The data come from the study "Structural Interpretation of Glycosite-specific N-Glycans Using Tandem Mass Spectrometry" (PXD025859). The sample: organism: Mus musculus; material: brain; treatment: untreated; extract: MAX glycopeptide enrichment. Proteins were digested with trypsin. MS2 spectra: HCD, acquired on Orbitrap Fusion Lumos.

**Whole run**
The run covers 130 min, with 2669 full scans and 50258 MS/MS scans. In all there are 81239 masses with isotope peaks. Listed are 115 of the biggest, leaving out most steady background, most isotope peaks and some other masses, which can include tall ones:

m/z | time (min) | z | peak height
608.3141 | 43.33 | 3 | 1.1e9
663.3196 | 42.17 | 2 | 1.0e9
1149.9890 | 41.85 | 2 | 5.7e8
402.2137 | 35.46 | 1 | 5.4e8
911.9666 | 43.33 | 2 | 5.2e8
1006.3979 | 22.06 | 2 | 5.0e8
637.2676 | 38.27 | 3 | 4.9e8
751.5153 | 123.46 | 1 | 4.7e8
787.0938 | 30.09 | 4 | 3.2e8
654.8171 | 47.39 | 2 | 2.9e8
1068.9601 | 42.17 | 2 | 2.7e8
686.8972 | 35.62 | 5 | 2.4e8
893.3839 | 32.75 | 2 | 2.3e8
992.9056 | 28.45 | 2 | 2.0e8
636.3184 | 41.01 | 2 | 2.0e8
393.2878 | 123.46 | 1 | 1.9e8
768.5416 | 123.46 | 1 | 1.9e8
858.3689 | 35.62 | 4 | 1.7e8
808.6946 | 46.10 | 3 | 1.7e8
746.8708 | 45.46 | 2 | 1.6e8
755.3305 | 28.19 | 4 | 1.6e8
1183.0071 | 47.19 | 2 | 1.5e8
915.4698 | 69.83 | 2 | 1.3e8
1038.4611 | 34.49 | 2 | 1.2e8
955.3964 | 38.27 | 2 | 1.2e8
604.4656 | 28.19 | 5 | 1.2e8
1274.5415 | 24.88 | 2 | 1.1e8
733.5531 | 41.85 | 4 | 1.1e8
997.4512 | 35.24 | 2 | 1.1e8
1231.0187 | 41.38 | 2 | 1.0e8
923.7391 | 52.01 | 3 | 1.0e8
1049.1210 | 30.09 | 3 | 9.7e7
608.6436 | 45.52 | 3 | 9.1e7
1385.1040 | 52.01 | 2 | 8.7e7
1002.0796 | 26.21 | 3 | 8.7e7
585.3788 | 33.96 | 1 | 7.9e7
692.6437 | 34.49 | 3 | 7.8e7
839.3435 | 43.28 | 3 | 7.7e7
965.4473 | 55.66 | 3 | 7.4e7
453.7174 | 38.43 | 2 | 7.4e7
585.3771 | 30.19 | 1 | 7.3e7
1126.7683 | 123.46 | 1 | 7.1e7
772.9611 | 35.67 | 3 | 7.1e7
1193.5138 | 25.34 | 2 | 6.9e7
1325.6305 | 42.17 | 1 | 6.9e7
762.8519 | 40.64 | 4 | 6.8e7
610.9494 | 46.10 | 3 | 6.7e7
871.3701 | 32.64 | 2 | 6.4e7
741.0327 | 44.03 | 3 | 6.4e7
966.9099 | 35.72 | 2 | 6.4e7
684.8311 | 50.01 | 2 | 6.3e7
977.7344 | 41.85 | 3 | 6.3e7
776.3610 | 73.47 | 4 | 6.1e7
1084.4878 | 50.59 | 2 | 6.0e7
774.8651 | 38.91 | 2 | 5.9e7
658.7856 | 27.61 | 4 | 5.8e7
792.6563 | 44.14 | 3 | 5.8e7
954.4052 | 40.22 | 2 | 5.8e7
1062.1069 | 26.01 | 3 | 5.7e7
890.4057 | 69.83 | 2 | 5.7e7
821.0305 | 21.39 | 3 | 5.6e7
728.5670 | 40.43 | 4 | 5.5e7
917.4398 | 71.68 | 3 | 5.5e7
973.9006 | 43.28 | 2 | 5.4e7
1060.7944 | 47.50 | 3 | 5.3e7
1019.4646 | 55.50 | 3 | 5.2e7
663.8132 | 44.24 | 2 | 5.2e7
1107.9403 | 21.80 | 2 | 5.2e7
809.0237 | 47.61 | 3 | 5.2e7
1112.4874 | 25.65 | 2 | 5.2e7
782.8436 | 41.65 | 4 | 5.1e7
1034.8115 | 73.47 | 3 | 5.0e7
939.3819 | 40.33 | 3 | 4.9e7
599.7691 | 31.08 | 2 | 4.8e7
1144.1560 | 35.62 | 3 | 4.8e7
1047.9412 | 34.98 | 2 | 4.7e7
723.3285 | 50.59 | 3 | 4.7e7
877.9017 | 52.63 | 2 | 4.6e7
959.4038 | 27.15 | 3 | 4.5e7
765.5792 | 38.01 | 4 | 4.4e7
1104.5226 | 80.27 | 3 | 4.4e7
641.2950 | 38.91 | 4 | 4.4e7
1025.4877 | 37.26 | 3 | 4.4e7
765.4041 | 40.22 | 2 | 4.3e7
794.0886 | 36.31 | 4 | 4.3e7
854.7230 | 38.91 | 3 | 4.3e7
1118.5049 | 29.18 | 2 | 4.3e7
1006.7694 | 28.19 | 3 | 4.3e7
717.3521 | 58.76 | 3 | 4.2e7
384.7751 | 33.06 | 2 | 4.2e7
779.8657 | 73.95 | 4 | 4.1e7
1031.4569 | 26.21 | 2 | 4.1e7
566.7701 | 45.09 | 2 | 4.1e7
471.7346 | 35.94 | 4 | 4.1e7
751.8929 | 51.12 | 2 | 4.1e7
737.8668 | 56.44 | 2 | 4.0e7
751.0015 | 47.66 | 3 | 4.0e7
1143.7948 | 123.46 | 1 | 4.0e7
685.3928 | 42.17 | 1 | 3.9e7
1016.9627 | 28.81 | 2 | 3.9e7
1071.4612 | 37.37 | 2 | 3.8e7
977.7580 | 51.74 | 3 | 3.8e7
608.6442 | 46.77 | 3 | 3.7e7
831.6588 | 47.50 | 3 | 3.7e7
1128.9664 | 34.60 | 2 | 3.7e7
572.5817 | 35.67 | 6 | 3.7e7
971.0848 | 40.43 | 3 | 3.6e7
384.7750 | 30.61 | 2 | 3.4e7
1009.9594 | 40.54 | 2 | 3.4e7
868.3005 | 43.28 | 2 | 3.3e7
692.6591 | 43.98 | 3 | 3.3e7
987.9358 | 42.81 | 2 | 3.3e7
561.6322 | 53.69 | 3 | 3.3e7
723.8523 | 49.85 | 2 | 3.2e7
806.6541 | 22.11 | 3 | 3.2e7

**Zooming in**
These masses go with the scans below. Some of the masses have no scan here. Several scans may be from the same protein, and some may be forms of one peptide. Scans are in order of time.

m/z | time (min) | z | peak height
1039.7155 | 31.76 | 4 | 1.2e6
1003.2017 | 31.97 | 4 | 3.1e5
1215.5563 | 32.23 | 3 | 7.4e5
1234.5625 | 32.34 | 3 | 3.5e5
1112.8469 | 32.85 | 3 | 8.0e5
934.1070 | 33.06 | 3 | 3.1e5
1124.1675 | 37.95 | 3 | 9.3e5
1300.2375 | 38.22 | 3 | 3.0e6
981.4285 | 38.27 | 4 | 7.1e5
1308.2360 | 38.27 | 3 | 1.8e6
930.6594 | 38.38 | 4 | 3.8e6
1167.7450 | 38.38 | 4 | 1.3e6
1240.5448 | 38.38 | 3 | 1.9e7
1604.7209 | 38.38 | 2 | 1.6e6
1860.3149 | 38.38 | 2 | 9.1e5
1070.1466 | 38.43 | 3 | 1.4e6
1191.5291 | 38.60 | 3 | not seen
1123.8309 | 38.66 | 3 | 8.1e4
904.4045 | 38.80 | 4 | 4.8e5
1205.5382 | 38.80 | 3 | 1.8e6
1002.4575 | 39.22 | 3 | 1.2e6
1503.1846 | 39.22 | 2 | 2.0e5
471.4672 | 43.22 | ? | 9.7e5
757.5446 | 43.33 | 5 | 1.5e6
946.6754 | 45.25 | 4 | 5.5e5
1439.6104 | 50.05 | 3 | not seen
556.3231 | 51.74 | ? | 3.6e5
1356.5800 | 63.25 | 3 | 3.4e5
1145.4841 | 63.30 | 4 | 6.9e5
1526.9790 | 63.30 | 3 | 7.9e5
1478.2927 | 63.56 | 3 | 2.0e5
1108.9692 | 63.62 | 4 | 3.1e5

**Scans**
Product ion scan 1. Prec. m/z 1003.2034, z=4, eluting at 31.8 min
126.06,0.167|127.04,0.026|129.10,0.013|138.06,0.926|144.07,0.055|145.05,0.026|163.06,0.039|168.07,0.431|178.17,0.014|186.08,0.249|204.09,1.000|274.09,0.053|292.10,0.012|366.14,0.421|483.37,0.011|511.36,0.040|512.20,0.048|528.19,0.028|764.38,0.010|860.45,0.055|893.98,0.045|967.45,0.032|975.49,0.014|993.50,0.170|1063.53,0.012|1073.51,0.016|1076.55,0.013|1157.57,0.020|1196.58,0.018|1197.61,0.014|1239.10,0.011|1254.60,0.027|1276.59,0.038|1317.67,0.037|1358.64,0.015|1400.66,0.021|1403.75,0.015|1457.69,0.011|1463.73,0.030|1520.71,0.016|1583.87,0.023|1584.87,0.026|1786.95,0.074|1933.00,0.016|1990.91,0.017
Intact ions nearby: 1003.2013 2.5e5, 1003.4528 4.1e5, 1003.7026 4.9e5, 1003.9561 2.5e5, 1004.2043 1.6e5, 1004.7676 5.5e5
Ion assignments: nothing assigned
Candidate peptides: unassigned

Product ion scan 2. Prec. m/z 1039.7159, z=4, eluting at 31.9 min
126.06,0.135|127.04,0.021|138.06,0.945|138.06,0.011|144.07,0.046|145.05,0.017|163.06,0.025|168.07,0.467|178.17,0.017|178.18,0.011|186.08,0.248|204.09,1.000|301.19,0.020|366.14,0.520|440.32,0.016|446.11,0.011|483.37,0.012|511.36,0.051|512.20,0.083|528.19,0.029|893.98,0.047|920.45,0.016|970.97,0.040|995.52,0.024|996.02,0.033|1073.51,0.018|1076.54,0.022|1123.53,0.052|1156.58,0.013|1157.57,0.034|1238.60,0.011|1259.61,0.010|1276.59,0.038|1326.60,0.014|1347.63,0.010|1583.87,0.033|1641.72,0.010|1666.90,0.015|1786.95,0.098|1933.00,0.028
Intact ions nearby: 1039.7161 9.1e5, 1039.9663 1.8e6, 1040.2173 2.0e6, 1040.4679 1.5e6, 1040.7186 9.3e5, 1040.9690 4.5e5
Ion assignments: nothing assigned
Candidate peptides: unassigned

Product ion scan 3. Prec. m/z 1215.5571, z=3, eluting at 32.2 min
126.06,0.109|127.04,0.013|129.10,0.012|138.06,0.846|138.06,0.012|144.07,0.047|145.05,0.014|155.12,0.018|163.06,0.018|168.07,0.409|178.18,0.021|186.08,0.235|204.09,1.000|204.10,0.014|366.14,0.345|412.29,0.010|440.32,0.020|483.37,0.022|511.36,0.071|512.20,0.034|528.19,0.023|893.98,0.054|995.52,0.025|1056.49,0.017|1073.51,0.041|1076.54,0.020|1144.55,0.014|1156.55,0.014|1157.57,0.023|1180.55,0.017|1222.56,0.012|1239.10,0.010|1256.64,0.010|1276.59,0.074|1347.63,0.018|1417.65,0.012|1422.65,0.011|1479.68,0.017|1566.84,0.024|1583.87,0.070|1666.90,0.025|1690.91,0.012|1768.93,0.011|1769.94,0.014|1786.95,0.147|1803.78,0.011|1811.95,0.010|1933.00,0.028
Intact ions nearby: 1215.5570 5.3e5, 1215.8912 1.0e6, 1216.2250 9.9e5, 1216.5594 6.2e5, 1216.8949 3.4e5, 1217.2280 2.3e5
Ion assignments: nothing assigned
Candidate peptides: unidentified

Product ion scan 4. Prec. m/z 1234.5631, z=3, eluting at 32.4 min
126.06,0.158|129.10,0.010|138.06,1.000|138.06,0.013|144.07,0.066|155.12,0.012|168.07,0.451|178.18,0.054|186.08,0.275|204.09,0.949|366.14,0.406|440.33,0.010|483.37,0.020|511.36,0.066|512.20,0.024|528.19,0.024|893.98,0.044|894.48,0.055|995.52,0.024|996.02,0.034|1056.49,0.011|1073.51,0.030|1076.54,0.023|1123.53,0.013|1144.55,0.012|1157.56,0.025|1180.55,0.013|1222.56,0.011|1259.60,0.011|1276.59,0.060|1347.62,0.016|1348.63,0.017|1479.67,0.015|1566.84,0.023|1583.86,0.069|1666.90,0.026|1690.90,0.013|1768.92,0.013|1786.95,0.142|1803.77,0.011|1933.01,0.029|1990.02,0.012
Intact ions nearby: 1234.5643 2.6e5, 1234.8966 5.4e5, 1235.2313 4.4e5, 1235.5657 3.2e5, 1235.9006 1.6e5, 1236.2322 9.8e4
Ion assignments: nothing assigned
Candidate peptides: unidentified

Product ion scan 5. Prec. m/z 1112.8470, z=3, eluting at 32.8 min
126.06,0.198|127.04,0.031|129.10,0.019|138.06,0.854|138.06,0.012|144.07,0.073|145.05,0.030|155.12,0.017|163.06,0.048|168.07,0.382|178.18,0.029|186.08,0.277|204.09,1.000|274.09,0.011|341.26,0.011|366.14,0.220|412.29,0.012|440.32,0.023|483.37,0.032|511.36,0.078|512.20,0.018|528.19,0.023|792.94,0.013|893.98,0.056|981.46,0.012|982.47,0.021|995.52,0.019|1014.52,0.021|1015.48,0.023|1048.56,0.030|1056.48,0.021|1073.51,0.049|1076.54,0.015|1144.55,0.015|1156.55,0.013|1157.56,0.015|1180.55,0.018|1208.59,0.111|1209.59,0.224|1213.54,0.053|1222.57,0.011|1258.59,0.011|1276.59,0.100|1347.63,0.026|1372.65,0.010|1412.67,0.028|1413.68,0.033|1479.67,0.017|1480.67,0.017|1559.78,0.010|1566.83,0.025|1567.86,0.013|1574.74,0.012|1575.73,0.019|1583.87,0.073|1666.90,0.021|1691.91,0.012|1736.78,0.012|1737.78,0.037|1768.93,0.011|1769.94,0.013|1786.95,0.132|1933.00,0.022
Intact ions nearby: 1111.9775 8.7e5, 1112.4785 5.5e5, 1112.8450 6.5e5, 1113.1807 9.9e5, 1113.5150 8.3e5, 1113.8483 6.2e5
Ion assignments: {"y10": 1073.51, "y11": 1144.55, "b3": 341.26, "b4": 440.32, "b5": 511.36, "y1-H2O": 129.10, "y10-NH3": 1056.48, "a5": 483.37, "oxonium HexNAc fragment": 138.06, "oxonium HexNAc fragment": 144.07, "oxonium HexNAc-2H2O": 168.07, "oxonium HexNAc-H2O": 186.08, "oxonium HexNAc": 204.09, "oxonium HexHexNAc": 366.14, "oxonium HexHexNAcFuc": 512.20, "oxonium Hex2HexNAc": 528.19, "Y1++": 893.98, "Y2++": 995.52, "Y3++": 1076.54, "Y4++": 1157.56, "Y0": 1583.87, "Y1": 1786.95, "Y1+Fuc": 1933.00}
Candidate peptides: {"KVLVAPPSEEANTTK carrying about 1753 Da of N-glycan of unsettled composition": 0.90}
Protein: Excitatory amino acid transporter 2 (Slc1a2, P43006)

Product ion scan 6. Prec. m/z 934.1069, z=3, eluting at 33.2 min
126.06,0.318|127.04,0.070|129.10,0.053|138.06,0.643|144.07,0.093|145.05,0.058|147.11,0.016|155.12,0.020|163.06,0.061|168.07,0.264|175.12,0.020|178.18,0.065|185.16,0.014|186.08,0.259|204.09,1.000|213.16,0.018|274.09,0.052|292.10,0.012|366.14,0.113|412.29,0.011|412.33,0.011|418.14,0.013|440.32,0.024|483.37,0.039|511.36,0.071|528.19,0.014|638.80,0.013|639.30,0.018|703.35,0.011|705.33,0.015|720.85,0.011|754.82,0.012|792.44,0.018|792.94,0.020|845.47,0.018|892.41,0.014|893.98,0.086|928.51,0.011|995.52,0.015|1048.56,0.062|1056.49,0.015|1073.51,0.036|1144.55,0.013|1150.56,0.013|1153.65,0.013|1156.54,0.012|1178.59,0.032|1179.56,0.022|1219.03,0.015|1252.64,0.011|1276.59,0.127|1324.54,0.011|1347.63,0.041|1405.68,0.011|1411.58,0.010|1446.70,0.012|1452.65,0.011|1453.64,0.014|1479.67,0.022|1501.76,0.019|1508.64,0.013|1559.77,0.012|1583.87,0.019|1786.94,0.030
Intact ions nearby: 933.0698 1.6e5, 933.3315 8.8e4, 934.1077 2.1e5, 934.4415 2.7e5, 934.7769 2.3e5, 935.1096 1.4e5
Ion assignments: {"y1": 147.11, "y10": 1073.51, "y11": 1144.55, "b4": 440.32, "b5": 511.36, "y1-H2O": 129.10, "y10-NH3": 1056.49, "a4": 412.33, "a5": 483.37, "oxonium HexNAc fragment": 138.06, "oxonium HexNAc fragment": 144.07, "oxonium HexNAc-2H2O": 168.07, "oxonium HexNAc-H2O": 186.08, "oxonium HexNAc": 204.09, "oxonium HexHexNAc": 366.14, "oxonium Hex2HexNAc": 528.19, "Y0++": 792.44, "Y1++": 893.98, "Y2++": 995.52, "Y0": 1583.87, "Y1": 1786.94, "VL-CO internal": 185.16, "VL internal": 213.16, "Y0++ iso1": 792.94}
Candidate peptides: {"KVLVAPPSEEANTTK with an N-glycan of about 1216 Da, composition not settled": 0.90}
Protein: Excitatory amino acid transporter 2 (Slc1a2, P43006)

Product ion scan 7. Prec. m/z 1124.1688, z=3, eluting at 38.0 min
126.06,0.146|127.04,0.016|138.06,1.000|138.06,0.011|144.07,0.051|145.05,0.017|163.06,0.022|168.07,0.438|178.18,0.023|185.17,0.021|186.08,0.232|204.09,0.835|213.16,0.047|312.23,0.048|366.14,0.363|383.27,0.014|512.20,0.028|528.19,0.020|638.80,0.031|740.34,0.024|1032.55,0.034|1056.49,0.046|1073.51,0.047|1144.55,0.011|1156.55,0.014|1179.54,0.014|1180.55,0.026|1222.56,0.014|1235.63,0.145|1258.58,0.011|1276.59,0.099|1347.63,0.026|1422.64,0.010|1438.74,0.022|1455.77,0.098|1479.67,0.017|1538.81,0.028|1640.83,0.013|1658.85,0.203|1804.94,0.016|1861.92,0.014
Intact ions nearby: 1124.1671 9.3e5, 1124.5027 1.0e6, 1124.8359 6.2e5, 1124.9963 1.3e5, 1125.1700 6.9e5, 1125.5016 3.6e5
Ion assignments: {"y10": 1073.51, "y11": 1144.55, "b2": 213.16, "b3": 312.23, "b4": 383.27, "y10-NH3": 1056.49, "a2": 185.17, "oxonium HexNAc fragment": 138.06, "oxonium HexNAc fragment": 144.07, "oxonium HexNAc-2H2O": 168.07, "oxonium HexNAc-H2O": 186.08, "oxonium HexNAc": 204.09, "oxonium HexHexNAc": 366.14, "oxonium HexHexNAcFuc": 512.20, "oxonium Hex2HexNAc": 528.19, "Y0": 1455.77, "Y1": 1658.85, "Y2": 1861.92}
Candidate peptides: {"VLVAPPSEEANTTK, glycosylated (about 1915 Da of glycan, composition uncertain)": 0.90}
Protein: Excitatory amino acid transporter 2 (Slc1a2, P43006)

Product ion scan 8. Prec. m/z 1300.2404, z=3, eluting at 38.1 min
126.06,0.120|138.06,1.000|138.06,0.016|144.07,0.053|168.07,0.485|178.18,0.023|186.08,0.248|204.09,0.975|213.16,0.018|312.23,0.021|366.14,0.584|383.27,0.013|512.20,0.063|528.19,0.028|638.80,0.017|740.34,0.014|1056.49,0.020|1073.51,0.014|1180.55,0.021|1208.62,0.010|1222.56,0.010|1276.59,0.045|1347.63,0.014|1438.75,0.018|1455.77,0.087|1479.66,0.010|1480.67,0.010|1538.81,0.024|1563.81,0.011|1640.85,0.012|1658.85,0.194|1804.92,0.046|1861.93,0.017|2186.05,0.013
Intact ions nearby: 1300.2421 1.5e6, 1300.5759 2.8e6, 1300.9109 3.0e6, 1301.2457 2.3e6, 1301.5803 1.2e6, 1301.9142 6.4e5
Ion assignments: {"y10": 1073.51, "b2": 213.16, "b3": 312.23, "b4": 383.27, "b12": 1208.62, "y10-NH3": 1056.49, "oxonium HexNAc fragment": 138.06, "oxonium HexNAc fragment": 144.07, "oxonium HexNAc-2H2O": 168.07, "oxonium HexNAc-H2O": 186.08, "oxonium HexNAc": 204.09, "oxonium HexHexNAc": 366.14, "oxonium HexHexNAcFuc": 512.20, "oxonium Hex2HexNAc": 528.19, "Y0": 1455.77, "Y1": 1658.85, "Y1+Fuc": 1804.92, "Y2": 1861.93, "Y4": 2186.05}
Candidate peptides: {"VLVAPPSEEANTTK plus an N-glycan near 2442 Da; its composition is open, taking the precursor as the M+1 isotope peak": 0.90}
Protein: Excitatory amino acid transporter 2 (Slc1a2, P43006)

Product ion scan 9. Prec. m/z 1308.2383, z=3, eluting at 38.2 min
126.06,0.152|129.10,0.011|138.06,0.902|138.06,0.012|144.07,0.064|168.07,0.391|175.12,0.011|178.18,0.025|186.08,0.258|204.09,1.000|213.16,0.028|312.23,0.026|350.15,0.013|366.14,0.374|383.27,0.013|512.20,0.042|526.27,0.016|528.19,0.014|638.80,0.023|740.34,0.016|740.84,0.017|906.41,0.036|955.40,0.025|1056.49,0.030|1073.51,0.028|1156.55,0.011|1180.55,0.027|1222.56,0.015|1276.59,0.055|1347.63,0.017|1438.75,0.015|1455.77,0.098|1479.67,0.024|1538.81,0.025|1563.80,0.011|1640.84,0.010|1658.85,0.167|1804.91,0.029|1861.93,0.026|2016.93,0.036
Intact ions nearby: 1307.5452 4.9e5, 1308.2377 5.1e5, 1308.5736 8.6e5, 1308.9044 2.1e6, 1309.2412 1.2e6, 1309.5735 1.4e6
Ion assignments: {"y10": 1073.51, "b2": 213.16, "b3": 312.23, "b4": 383.27, "y1-H2O": 129.10, "y10-NH3": 1056.49, "oxonium HexNAc fragment": 138.06, "oxonium HexNAc fragment": 144.07, "oxonium HexNAc-2H2O": 168.07, "oxonium HexNAc-H2O": 186.08, "oxonium HexNAc": 204.09, "oxonium HexHexNAc": 366.14, "oxonium HexHexNAcFuc": 512.20, "oxonium Hex2HexNAc": 528.19, "Y0": 1455.77, "Y1": 1658.85, "Y1+Fuc": 1804.91, "Y2": 1861.93}
Candidate peptides: {"VLVAPPSEEANTTK, glycosylated (about 2467 Da of glycan, composition uncertain)": 0.90}
Protein: Excitatory amino acid transporter 2 (Slc1a2, P43006)

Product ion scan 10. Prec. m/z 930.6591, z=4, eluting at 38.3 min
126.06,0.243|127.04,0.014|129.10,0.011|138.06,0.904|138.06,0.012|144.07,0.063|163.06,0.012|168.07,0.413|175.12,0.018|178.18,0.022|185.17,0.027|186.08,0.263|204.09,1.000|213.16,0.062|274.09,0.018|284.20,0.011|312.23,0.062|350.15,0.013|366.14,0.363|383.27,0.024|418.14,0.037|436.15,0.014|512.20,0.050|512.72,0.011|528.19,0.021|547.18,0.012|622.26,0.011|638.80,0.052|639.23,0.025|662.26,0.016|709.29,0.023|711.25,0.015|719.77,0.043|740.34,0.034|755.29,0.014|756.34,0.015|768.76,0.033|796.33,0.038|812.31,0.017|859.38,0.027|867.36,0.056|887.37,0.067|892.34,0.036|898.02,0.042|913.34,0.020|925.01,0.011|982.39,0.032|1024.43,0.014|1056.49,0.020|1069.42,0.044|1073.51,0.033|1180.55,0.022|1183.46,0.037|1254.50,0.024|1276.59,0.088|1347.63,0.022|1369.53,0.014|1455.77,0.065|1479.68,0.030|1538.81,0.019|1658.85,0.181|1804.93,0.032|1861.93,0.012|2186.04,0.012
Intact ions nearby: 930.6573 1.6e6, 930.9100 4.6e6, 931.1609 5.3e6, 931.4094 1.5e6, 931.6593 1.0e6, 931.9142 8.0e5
Ion assignments: {"y10": 1073.51, "b2": 213.16, "b3": 312.23, "b4": 383.27, "y1-H2O": 129.10, "y10-NH3": 1056.49, "a2": 185.17, "oxonium HexNAc fragment": 138.06, "oxonium HexNAc fragment": 144.07, "oxonium HexNAc-2H2O": 168.07, "oxonium HexNAc-H2O": 186.08, "oxonium HexNAc": 204.09, "oxonium HexHexNAc": 366.14, "oxonium HexHexNAcFuc": 512.20, "oxonium Hex2HexNAc": 528.19, "Y0": 1455.77, "Y1": 1658.85, "Y1+Fuc": 1804.93, "Y2": 1861.93, "Y4": 2186.04, "LVA internal": 284.20}
Candidate peptides: {"VLVAPPSEEANTTK, glycosylated (about 2264 Da of glycan, composition uncertain)": 0.90}
Protein: Excitatory amino acid transporter 2 (Slc1a2, P43006)

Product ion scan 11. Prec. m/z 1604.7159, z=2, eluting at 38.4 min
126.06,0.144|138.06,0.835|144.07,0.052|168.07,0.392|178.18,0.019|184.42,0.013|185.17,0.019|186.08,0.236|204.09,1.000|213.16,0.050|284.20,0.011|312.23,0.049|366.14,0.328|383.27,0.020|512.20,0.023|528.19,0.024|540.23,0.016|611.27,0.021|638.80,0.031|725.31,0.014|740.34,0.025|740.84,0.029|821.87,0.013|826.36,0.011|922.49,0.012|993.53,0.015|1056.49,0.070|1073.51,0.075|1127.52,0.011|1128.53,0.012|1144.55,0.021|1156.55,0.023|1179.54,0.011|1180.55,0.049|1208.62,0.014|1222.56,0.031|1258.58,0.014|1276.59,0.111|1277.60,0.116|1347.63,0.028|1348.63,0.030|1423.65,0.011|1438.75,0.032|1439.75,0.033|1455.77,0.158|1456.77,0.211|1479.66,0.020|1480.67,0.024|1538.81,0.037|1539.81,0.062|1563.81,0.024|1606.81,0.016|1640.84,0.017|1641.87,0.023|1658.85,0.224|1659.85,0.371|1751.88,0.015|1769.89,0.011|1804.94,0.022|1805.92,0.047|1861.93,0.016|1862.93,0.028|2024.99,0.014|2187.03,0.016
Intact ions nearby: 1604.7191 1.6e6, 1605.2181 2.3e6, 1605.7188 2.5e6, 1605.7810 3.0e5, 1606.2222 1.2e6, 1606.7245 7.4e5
Ion assignments: {"y10": 1073.51, "y11": 1144.55, "b2": 213.16, "b3": 312.23, "b4": 383.27, "b9": 922.49, "b10": 993.53, "b12": 1208.62, "y10-NH3": 1056.49, "y11-NH3": 1127.52, "a2": 185.17, "oxonium HexNAc fragment": 138.06, "oxonium HexNAc fragment": 144.07, "oxonium HexNAc-2H2O": 168.07, "oxonium HexNAc-H2O": 186.08, "oxonium HexNAc": 204.09, "oxonium HexHexNAc": 366.14, "oxonium HexHexNAcFuc": 512.20, "oxonium Hex2HexNAc": 528.19, "Y0": 1455.77, "Y1": 1658.85, "Y2": 1861.93, "LVA internal": 284.20, "PPSEE internal": 540.23, "PPSEEA internal": 611.27, "y11-NH3 iso1": 1128.53, "Y0 iso1": 1456.77, "Y1 iso1": 1659.85, "Y2 iso1": 1862.93}
Candidate peptides: {"VLVAPPSEEANTTK with an N-glycan of about 1753 Da, composition not settled": 0.90}
Protein: Excitatory amino acid transporter 2 (Slc1a2, P43006)

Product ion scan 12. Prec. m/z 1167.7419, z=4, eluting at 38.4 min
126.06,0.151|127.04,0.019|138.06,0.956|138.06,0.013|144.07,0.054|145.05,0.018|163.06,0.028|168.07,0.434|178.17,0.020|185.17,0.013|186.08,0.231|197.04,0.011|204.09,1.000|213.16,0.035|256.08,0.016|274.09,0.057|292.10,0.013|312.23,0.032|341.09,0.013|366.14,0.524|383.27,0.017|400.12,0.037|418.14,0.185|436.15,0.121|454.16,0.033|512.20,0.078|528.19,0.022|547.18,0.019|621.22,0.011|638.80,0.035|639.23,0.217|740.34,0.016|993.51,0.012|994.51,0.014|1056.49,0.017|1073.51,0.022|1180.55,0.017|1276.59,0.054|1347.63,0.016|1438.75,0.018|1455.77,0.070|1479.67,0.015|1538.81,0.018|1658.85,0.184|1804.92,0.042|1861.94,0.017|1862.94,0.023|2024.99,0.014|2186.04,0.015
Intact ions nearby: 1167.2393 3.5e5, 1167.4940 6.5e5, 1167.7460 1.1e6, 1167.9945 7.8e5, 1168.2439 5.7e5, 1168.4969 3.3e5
Ion assignments: {"y10": 1073.51, "b2": 213.16, "b3": 312.23, "b4": 383.27, "y10-NH3": 1056.49, "a2": 185.17, "oxonium HexNAc fragment": 138.06, "oxonium HexNAc fragment": 144.07, "oxonium HexNAc-2H2O": 168.07, "oxonium HexNAc-H2O": 186.08, "oxonium HexNAc": 204.09, "oxonium NeuAc-H2O": 274.09, "oxonium NeuAc": 292.10, "oxonium HexHexNAc": 366.14, "oxonium HexHexNAcFuc": 512.20, "oxonium Hex2HexNAc": 528.19, "Y0": 1455.77, "Y1": 1658.85, "Y1+Fuc": 1804.92, "Y2": 1861.94, "Y4": 2186.04, "Y2 iso1": 1862.94}
Candidate peptides: {"VLVAPPSEEANTTK with an N-glycan of about 3211 Da, composition not settled, taking the precursor as the M+1 isotope peak": 0.90}
Protein: Excitatory amino acid transporter 2 (Slc1a2, P43006)

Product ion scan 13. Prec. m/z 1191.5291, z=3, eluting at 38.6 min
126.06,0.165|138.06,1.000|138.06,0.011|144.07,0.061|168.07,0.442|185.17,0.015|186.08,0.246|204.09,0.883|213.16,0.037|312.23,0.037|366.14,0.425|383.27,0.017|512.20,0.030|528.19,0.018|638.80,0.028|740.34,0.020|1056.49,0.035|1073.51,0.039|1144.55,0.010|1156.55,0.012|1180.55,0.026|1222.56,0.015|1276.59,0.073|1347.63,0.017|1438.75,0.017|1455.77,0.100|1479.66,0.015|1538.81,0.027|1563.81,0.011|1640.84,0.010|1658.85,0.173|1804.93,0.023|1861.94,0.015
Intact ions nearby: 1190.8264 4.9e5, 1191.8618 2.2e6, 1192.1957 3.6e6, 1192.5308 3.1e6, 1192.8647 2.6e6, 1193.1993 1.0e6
Ion assignments: {"y10": 1073.51, "y11": 1144.55, "b2": 213.16, "b3": 312.23, "b4": 383.27, "y10-NH3": 1056.49, "a2": 185.17, "oxonium HexNAc fragment": 138.06, "oxonium HexNAc fragment": 144.07, "oxonium HexNAc-2H2O": 168.07, "oxonium HexNAc-H2O": 186.08, "oxonium HexNAc": 204.09, "oxonium HexHexNAc": 366.14, "oxonium Hex2HexNAc": 528.19, "Y0": 1455.77, "Y1": 1658.85, "Y2": 1861.94}
Candidate peptides: {"VLVAPPSEEANTTK, glycosylated (about 2117 Da of glycan, composition uncertain)": 0.90}
Protein: Excitatory amino acid transporter 2 (Slc1a2, P43006)

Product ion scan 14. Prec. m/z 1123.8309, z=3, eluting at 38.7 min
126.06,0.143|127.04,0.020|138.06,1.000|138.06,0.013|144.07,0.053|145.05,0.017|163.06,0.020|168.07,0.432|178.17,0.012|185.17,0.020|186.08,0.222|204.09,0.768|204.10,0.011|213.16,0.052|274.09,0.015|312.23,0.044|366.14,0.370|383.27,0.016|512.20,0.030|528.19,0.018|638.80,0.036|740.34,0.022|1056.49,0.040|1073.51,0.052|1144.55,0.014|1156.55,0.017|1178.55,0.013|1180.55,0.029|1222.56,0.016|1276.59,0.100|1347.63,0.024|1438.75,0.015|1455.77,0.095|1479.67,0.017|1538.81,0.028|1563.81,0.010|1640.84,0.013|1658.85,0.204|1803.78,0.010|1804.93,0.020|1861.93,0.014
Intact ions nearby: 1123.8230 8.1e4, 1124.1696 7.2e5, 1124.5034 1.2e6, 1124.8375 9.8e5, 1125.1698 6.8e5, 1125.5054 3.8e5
Ion assignments: {"y10": 1073.51, "y11": 1144.55, "b2": 213.16, "b3": 312.23, "b4": 383.27, "y10-NH3": 1056.49, "a2": 185.17, "oxonium HexNAc fragment": 138.06, "oxonium HexNAc fragment": 144.07, "oxonium HexNAc-2H2O": 168.07, "oxonium HexNAc-H2O": 186.08, "oxonium HexNAc": 204.09, "oxonium NeuAc-H2O": 274.09, "oxonium HexHexNAc": 366.14, "oxonium Hex2HexNAc": 528.19, "Y0": 1455.77, "Y1": 1658.85, "Y2": 1861.93}
Candidate peptides: {"VLVAPPSEEANTTK carrying about 1914 Da of N-glycan of unsettled composition": 0.90}
Protein: Excitatory amino acid transporter 2 (Slc1a2, P43006)

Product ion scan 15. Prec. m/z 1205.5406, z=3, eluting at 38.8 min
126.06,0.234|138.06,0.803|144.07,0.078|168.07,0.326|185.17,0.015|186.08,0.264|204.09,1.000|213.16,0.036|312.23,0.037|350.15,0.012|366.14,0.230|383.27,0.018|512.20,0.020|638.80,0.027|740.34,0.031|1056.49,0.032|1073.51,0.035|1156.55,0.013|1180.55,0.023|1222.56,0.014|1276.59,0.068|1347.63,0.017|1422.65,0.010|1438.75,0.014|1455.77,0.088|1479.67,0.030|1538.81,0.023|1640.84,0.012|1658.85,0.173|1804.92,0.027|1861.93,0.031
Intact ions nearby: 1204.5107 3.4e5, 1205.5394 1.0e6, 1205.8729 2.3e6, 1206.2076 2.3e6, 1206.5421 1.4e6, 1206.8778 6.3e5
Ion assignments: {"y10": 1073.51, "b2": 213.16, "b3": 312.23, "b4": 383.27, "y10-NH3": 1056.49, "a2": 185.17, "oxonium HexNAc fragment": 138.06, "oxonium HexNAc fragment": 144.07, "oxonium HexNAc-2H2O": 168.07, "oxonium HexNAc-H2O": 186.08, "oxonium HexNAc": 204.09, "oxonium HexHexNAc": 366.14, "oxonium HexHexNAcFuc": 512.20, "Y0": 1455.77, "Y1": 1658.85, "Y1+Fuc": 1804.92, "Y2": 1861.93}
Candidate peptides: {"VLVAPPSEEANTTK, glycosylated (about 2159 Da of glycan, composition uncertain)": 0.90}
Protein: Excitatory amino acid transporter 2 (Slc1a2, P43006)

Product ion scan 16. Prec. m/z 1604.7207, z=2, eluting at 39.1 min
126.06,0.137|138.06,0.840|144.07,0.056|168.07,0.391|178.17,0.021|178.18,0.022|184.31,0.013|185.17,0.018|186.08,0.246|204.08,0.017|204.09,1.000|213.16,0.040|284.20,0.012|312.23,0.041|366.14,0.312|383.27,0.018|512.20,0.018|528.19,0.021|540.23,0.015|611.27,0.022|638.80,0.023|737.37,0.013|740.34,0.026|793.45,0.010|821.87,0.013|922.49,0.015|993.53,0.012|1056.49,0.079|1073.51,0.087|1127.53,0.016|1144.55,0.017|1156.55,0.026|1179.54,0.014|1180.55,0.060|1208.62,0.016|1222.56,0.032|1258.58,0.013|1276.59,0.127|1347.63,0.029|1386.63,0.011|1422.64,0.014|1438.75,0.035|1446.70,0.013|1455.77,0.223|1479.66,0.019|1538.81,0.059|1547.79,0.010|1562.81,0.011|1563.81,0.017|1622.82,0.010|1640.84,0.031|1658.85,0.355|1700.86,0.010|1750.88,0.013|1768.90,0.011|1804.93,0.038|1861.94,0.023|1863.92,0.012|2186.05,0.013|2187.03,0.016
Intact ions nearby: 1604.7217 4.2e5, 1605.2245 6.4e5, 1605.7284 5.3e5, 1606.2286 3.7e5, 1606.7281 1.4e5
Ion assignments: {"y10": 1073.51, "y11": 1144.55, "b2": 213.16, "b3": 312.23, "b4": 383.27, "b8": 793.45, "b9": 922.49, "b10": 993.53, "b12": 1208.62, "y10-NH3": 1056.49, "y11-NH3": 1127.53, "a2": 185.17, "oxonium HexNAc fragment": 138.06, "oxonium HexNAc fragment": 144.07, "oxonium HexNAc-2H2O": 168.07, "oxonium HexNAc-H2O": 186.08, "oxonium HexNAc": 204.09, "oxonium HexHexNAc": 366.14, "oxonium HexHexNAcFuc": 512.20, "oxonium Hex2HexNAc": 528.19, "Y0": 1455.77, "Y1": 1658.85, "Y2": 1861.94, "Y4": 2186.05, "LVA internal": 284.20, "PPSEE internal": 540.23, "PPSEEA internal": 611.27}
Candidate peptides: {"VLVAPPSEEANTTK plus an N-glycan near 1753 Da; its composition is open": 0.90}
Protein: Excitatory amino acid transporter 2 (Slc1a2, P43006)

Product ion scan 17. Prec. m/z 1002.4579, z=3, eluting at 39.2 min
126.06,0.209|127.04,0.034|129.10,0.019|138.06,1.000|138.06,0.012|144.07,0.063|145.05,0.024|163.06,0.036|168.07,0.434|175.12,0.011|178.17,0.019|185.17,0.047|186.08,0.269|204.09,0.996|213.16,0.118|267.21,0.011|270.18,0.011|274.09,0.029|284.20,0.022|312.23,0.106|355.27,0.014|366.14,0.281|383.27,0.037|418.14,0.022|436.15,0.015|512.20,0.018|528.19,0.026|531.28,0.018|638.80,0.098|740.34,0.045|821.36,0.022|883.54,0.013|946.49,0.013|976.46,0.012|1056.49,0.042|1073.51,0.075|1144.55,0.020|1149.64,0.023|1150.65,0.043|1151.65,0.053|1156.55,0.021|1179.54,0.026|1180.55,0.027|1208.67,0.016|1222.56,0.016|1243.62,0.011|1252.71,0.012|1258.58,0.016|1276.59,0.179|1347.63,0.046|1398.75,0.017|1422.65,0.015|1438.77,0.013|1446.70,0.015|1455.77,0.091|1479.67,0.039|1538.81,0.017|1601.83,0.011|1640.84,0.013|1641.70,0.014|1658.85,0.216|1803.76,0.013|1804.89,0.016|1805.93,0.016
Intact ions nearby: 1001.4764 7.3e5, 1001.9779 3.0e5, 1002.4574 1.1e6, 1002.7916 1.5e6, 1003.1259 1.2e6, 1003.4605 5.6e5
Ion assignments: {"y9": 976.46, "y10": 1073.51, "y11": 1144.55, "y12": 1243.62, "b2": 213.16, "b3": 312.23, "b4": 383.27, "y1-H2O": 129.10, "y10-NH3": 1056.49, "a2": 185.17, "a4": 355.27, "oxonium HexNAc fragment": 138.06, "oxonium HexNAc fragment": 144.07, "oxonium HexNAc-2H2O": 168.07, "oxonium HexNAc-H2O": 186.08, "oxonium HexNAc": 204.09, "oxonium HexHexNAc": 366.14, "oxonium HexHexNAcFuc": 512.20, "oxonium Hex2HexNAc": 528.19, "Y0": 1455.77, "Y1": 1658.85, "LVA internal": 284.20}
Candidate peptides: {"VLVAPPSEEANTTK carrying about 1550 Da of N-glycan of unsettled composition": 0.90}
Protein: Excitatory amino acid transporter 2 (Slc1a2, P43006)

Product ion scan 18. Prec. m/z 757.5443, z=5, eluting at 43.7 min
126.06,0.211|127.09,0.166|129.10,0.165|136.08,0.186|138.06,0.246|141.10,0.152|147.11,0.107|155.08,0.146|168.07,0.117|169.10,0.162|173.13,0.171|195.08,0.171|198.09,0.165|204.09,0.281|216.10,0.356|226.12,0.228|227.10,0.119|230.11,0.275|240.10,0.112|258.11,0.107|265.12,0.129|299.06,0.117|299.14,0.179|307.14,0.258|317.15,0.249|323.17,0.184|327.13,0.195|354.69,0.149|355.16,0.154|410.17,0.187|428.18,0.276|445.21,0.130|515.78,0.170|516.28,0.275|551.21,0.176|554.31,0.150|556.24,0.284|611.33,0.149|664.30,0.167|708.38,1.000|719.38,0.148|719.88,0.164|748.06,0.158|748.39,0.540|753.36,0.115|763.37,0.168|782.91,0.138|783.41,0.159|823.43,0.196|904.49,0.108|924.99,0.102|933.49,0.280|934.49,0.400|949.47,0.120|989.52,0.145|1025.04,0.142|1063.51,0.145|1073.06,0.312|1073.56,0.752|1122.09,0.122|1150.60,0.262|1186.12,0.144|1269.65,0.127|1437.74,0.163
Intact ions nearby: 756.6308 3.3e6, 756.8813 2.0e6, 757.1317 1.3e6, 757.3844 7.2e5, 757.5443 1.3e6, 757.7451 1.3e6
Ion assignments: {"y1": 147.11, "y2": 307.14, "y4": 551.21, "y5": 664.30, "y6": 763.37, "y8": 949.47, "y9": 1063.51, "y13++": 753.36, "b2": 230.11, "b3": 317.15, "y1-H2O": 129.10, "b3-H2O": 299.14, "immonium Y": 136.08}
Candidate peptides: {"TQSIYDDKN[Deamidated]HRESNSNQC[Carbamidomethyl]VYAAHNSVVIDEC[Carbamidomethyl]K isolated at M+1": 0.45, "TQSIYDDKNHRESNSNQ[Deamidated]C[Carbamidomethyl]VYAAHNSVVIDEC[Carbamidomethyl]K isolated at M+1": 0.10, "TQSIYDDKNHRESNSN[Deamidated]Q[Deamidated]C[Carbamidomethyl]VYAAHNSVVIDEC[Carbamidomethyl]K": 0.05, "TQSIYDDKN[Deamidated]HRESNSNQ[Deamidated]C[Carbamidomethyl]VYAAHNSVVIDEC[Carbamidomethyl]K": 0.05}
Protein: Excitatory amino acid transporter 2 (Slc1a2, P43006), if the peptide is right

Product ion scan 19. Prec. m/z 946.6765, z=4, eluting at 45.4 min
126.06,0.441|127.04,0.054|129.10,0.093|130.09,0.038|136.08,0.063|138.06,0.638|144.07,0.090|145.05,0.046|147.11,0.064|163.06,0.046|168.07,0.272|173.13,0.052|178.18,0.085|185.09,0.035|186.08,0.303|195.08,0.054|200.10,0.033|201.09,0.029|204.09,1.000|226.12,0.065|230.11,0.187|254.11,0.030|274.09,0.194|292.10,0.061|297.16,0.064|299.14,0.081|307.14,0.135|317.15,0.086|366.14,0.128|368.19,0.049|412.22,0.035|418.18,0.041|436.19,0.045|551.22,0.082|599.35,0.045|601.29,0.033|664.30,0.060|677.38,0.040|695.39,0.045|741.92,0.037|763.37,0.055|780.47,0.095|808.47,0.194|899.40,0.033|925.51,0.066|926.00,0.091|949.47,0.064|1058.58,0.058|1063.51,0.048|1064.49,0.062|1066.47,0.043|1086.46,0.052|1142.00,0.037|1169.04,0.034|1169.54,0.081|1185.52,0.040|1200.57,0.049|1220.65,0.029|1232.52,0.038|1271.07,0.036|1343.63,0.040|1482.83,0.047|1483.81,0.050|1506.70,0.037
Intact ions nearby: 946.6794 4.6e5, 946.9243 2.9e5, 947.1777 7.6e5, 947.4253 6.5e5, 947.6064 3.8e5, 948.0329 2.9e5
Ion assignments: {"y1": 147.11, "y2": 307.14, "y3": 436.19, "y4": 551.22, "y5": 664.30, "y6": 763.37, "y8": 949.47, "y9": 1064.49, "y10++": 601.29, "y12": 1343.63, "y13": 1506.70, "y30+++": 1185.52, "b2": 230.11, "b3": 317.15, "b9": 1066.47, "y1-H2O": 129.10, "y1-NH3": 130.09, "y3-H2O": 418.18, "b3-H2O": 299.14, "b4-H2O": 412.22, "immonium Y": 136.08}
Candidate peptides: {"TQSIYDDKN[Deamidated]HRESNSNQC[Carbamidomethyl]VYAAHN[Deamidated]SVVIDEC[Carbamidomethyl]K": 0.35, "TQSIYDDKNHRESNSNQ[Deamidated]C[Carbamidomethyl]VYAAHN[Deamidated]SVVIDEC[Carbamidomethyl]K": 0.10, "TQSIYDDKNHRESNSN[Deamidated]QC[Carbamidomethyl]VYAAHN[Deamidated]SVVIDEC[Carbamidomethyl]K": 0.10, "TQSIYDDKNHRESN[Deamidated]SNQC[Carbamidomethyl]VYAAHN[Deamidated]SVVIDEC[Carbamidomethyl]K": 0.10}
The site of the modification is ambiguous.
Protein: Excitatory amino acid transporter 2 (Slc1a2, P43006), if the peptide is right

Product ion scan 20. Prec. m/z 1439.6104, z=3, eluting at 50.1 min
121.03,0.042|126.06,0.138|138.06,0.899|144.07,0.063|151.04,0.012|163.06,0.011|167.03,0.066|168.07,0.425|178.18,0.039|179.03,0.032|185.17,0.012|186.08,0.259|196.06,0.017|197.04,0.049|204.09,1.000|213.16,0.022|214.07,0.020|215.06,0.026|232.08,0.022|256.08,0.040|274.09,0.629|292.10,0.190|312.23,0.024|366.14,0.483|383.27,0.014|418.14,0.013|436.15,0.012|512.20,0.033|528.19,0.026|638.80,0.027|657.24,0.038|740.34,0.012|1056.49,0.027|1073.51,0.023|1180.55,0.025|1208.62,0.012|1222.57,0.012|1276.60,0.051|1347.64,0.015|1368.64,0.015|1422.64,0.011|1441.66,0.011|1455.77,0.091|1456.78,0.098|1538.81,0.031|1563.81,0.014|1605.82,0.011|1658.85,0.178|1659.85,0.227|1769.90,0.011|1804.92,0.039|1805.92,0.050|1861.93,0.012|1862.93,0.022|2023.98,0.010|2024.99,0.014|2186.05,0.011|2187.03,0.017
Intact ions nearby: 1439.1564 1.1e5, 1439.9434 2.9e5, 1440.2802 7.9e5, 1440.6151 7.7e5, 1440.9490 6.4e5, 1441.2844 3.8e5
Ion assignments: {"y10": 1073.51, "b2": 213.16, "b3": 312.23, "b4": 383.27, "b12": 1208.62, "y10-NH3": 1056.49, "a2": 185.17, "oxonium HexNAc fragment": 138.06, "oxonium HexNAc fragment": 144.07, "oxonium HexNAc-2H2O": 168.07, "oxonium HexNAc-H2O": 186.08, "oxonium HexNAc": 204.09, "oxonium NeuAc-H2O": 274.09, "oxonium NeuAc": 292.10, "oxonium HexHexNAc": 366.14, "oxonium Hex2HexNAc": 528.19, "oxonium HexHexNAcNeuAc": 657.24, "Y0": 1455.77, "Y1": 1658.85, "Y2": 1861.93, "Y3": 2023.98, "Y4": 2186.05, "Y0 iso1": 1456.78, "Y1 iso1": 1659.85, "Y2 iso1": 1862.93, "Y3 iso1": 2024.99}
Candidate peptides: {"VLVAPPSEEANTTK carrying about 2861 Da of N-glycan of unsettled composition": 0.90}
Protein: Excitatory amino acid transporter 2 (Slc1a2, P43006)

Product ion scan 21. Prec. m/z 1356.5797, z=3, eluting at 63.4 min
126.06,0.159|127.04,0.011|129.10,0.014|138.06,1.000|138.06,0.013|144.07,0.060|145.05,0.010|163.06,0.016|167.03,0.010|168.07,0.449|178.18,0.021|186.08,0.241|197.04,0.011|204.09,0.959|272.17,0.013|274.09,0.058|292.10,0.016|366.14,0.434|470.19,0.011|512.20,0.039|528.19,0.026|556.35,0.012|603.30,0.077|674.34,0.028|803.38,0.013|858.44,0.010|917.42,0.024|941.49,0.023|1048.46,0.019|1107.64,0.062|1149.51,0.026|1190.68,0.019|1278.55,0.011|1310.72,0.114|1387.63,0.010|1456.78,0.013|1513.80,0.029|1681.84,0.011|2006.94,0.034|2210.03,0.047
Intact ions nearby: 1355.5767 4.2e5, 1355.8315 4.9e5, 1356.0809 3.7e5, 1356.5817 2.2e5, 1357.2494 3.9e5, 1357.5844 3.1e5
Ion assignments: {"y5": 603.30, "y6": 674.34, "y7": 803.38, "y8": 917.42, "y9": 1048.46, "y10": 1149.51, "y11": 1278.55, "b8": 858.44, "y1-H2O": 129.10, "b13-NH3": 1387.63, "oxonium HexNAc fragment": 138.06, "oxonium HexNAc fragment": 144.07, "oxonium HexNAc-2H2O": 168.07, "oxonium HexNAc-H2O": 186.08, "oxonium HexNAc": 204.09, "oxonium HexHexNAc": 366.14, "oxonium HexHexNAcFuc": 512.20, "oxonium Hex2HexNAc": 528.19, "Y0": 2006.94, "Y1": 2210.03}
Candidate peptides: {"AVISMLNETMNEAPEETK with an N-glycan of about 2061 Da, composition not settled": 0.90}
Protein: Excitatory amino acid transporter 2 (Slc1a2, P43006)

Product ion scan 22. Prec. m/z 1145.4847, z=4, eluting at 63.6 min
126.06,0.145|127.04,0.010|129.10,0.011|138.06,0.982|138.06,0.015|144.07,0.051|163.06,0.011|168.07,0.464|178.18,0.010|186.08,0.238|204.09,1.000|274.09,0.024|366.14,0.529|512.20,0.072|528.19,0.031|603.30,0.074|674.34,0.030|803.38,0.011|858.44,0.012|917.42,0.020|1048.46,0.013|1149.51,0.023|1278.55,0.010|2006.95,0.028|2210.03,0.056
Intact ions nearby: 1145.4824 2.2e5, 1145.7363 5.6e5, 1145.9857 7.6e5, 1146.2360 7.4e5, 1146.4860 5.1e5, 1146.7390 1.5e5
Ion assignments: {"y5": 603.30, "y6": 674.34, "y7": 803.38, "y8": 917.42, "y9": 1048.46, "y10": 1149.51, "y11": 1278.55, "b8": 858.44, "y1-H2O": 129.10, "oxonium HexNAc fragment": 138.06, "oxonium HexNAc fragment": 144.07, "oxonium HexNAc-2H2O": 168.07, "oxonium HexNAc-H2O": 186.08, "oxonium HexNAc": 204.09, "oxonium NeuAc-H2O": 274.09, "oxonium HexHexNAc": 366.14, "oxonium HexHexNAcFuc": 512.20, "oxonium Hex2HexNAc": 528.19, "Y0": 2006.95, "Y1": 2210.03}
Candidate peptides: {"AVISMLNETMNEAPEETK with an N-glycan of about 2571 Da, composition not settled, taking the precursor as the M+1 isotope peak": 0.90}
Protein: Excitatory amino acid transporter 2 (Slc1a2, P43006)

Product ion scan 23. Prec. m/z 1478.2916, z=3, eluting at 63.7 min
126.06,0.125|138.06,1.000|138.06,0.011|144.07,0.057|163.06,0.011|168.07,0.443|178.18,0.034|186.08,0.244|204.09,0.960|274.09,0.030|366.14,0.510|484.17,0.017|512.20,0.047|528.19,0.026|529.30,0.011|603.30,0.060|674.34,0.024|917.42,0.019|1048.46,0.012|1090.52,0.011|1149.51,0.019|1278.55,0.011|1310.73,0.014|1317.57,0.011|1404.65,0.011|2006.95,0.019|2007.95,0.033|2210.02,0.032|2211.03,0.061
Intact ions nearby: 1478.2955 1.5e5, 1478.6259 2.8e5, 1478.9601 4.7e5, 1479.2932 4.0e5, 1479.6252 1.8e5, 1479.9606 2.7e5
Ion assignments: {"y5": 603.30, "y6": 674.34, "y8": 917.42, "y9": 1048.46, "y10": 1149.51, "y11": 1278.55, "b10": 1090.52, "b13": 1404.65, "oxonium HexNAc fragment": 138.06, "oxonium HexNAc fragment": 144.07, "oxonium HexNAc-2H2O": 168.07, "oxonium HexNAc-H2O": 186.08, "oxonium HexNAc": 204.09, "oxonium HexHexNAc": 366.14, "oxonium HexHexNAcFuc": 512.20, "oxonium Hex2HexNAc": 528.19, "Y0": 2006.95, "Y1": 2210.02, "Y0 iso1": 2007.95, "Y1 iso1": 2211.03}
Candidate peptides: {"AVISMLNETMNEAPEETK plus an N-glycan near 2426 Da; its composition is open": 0.90}
Protein: Excitatory amino acid transporter 2 (Slc1a2, P43006)

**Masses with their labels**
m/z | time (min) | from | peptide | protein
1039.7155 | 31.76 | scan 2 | no label | -
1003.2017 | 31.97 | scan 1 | no label | -
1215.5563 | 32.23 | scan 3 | no label | -
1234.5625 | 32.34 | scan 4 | no label | -
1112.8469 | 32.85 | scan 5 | KVLVAPPSEEANTTK carrying about 1753 Da of N-glycan of unsettled composition | Slc1a2
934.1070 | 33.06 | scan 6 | KVLVAPPSEEANTTK with an N-glycan of about 1216 Da, composition not settled | Slc1a2
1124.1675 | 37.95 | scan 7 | VLVAPPSEEANTTK carrying about 1915 Da of N-glycan of unsettled composition | Slc1a2
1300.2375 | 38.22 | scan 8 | VLVAPPSEEANTTK plus an N-glycan near 2442 Da; its composition is open, taking the precursor as the M+1 isotope peak | Slc1a2
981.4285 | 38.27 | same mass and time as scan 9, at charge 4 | VLVAPPSEEANTTK with an N-glycan of about 2467 Da, composition not settled | Slc1a2
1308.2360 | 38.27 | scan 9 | VLVAPPSEEANTTK carrying about 2467 Da of N-glycan of unsettled composition | Slc1a2
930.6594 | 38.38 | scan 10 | VLVAPPSEEANTTK carrying about 2264 Da of N-glycan of unsettled composition | Slc1a2
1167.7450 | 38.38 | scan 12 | VLVAPPSEEANTTK, glycosylated (about 3211 Da of glycan, composition uncertain), taking the precursor as the M+1 isotope peak | Slc1a2
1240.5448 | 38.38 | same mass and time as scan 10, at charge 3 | VLVAPPSEEANTTK with an N-glycan of about 2264 Da, composition not settled | Slc1a2
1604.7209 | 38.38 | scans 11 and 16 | VLVAPPSEEANTTK plus an N-glycan near 1753 Da; its composition is open | Slc1a2
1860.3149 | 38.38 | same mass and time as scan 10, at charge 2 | VLVAPPSEEANTTK, glycosylated (about 2264 Da of glycan, composition uncertain) | Slc1a2
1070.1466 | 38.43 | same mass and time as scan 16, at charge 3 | VLVAPPSEEANTTK carrying about 1753 Da of N-glycan of unsettled composition | Slc1a2
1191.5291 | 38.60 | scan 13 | VLVAPPSEEANTTK carrying about 2117 Da of N-glycan of unsettled composition | Slc1a2
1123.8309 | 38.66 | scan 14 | VLVAPPSEEANTTK with an N-glycan of about 1914 Da, composition not settled | Slc1a2
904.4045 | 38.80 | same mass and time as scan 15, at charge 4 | VLVAPPSEEANTTK carrying about 2159 Da of N-glycan of unsettled composition | Slc1a2
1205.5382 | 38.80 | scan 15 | VLVAPPSEEANTTK plus an N-glycan near 2159 Da; its composition is open | Slc1a2
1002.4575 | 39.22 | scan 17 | VLVAPPSEEANTTK with an N-glycan of about 1550 Da, composition not settled | Slc1a2
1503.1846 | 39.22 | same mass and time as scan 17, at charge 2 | VLVAPPSEEANTTK carrying about 1550 Da of N-glycan of unsettled composition | Slc1a2
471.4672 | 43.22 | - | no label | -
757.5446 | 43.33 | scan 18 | TQSIYDDKN[Deamidated]HRESNSNQC[Carbamidomethyl]VYAAHNSVVIDEC[Carbamidomethyl]K isolated at M+1 (only a guess) | Slc1a2, if the peptide is right
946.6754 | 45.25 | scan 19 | TQSIYDDKN[Deamidated]HRESNSNQC[Carbamidomethyl]VYAAHN[Deamidated]SVVIDEC[Carbamidomethyl]K (only a guess) | Slc1a2, if the peptide is right
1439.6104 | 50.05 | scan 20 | VLVAPPSEEANTTK carrying about 2861 Da of N-glycan of unsettled composition | Slc1a2
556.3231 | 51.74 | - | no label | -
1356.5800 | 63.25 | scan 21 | AVISMLNETMNEAPEETK carrying about 2061 Da of N-glycan of unsettled composition | Slc1a2
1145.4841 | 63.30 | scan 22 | AVISMLNETMNEAPEETK, glycosylated (about 2571 Da of glycan, composition uncertain), taking the precursor as the M+1 isotope peak | Slc1a2
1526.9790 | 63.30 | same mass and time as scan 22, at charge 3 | AVISMLNETMNEAPEETK carrying about 2571 Da of N-glycan of unsettled composition, taking the precursor as the M+1 isotope peak | Slc1a2
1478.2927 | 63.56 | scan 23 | AVISMLNETMNEAPEETK carrying about 2426 Da of N-glycan of unsettled composition | Slc1a2
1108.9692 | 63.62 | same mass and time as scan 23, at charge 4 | AVISMLNETMNEAPEETK, glycosylated (about 2426 Da of glycan, composition uncertain) | Slc1a2

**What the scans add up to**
- Scans 5, 6, 7, 8, 9, 10, 11, 12, 13, 14, 15, 16, 17, 20, 21, 22 and 23: 3 peptides of Excitatory amino acid transporter 2 (Slc1a2, P43006). These scans cover residues 194-226 of its 572 residues. Scans 18 and 19 may belong here too.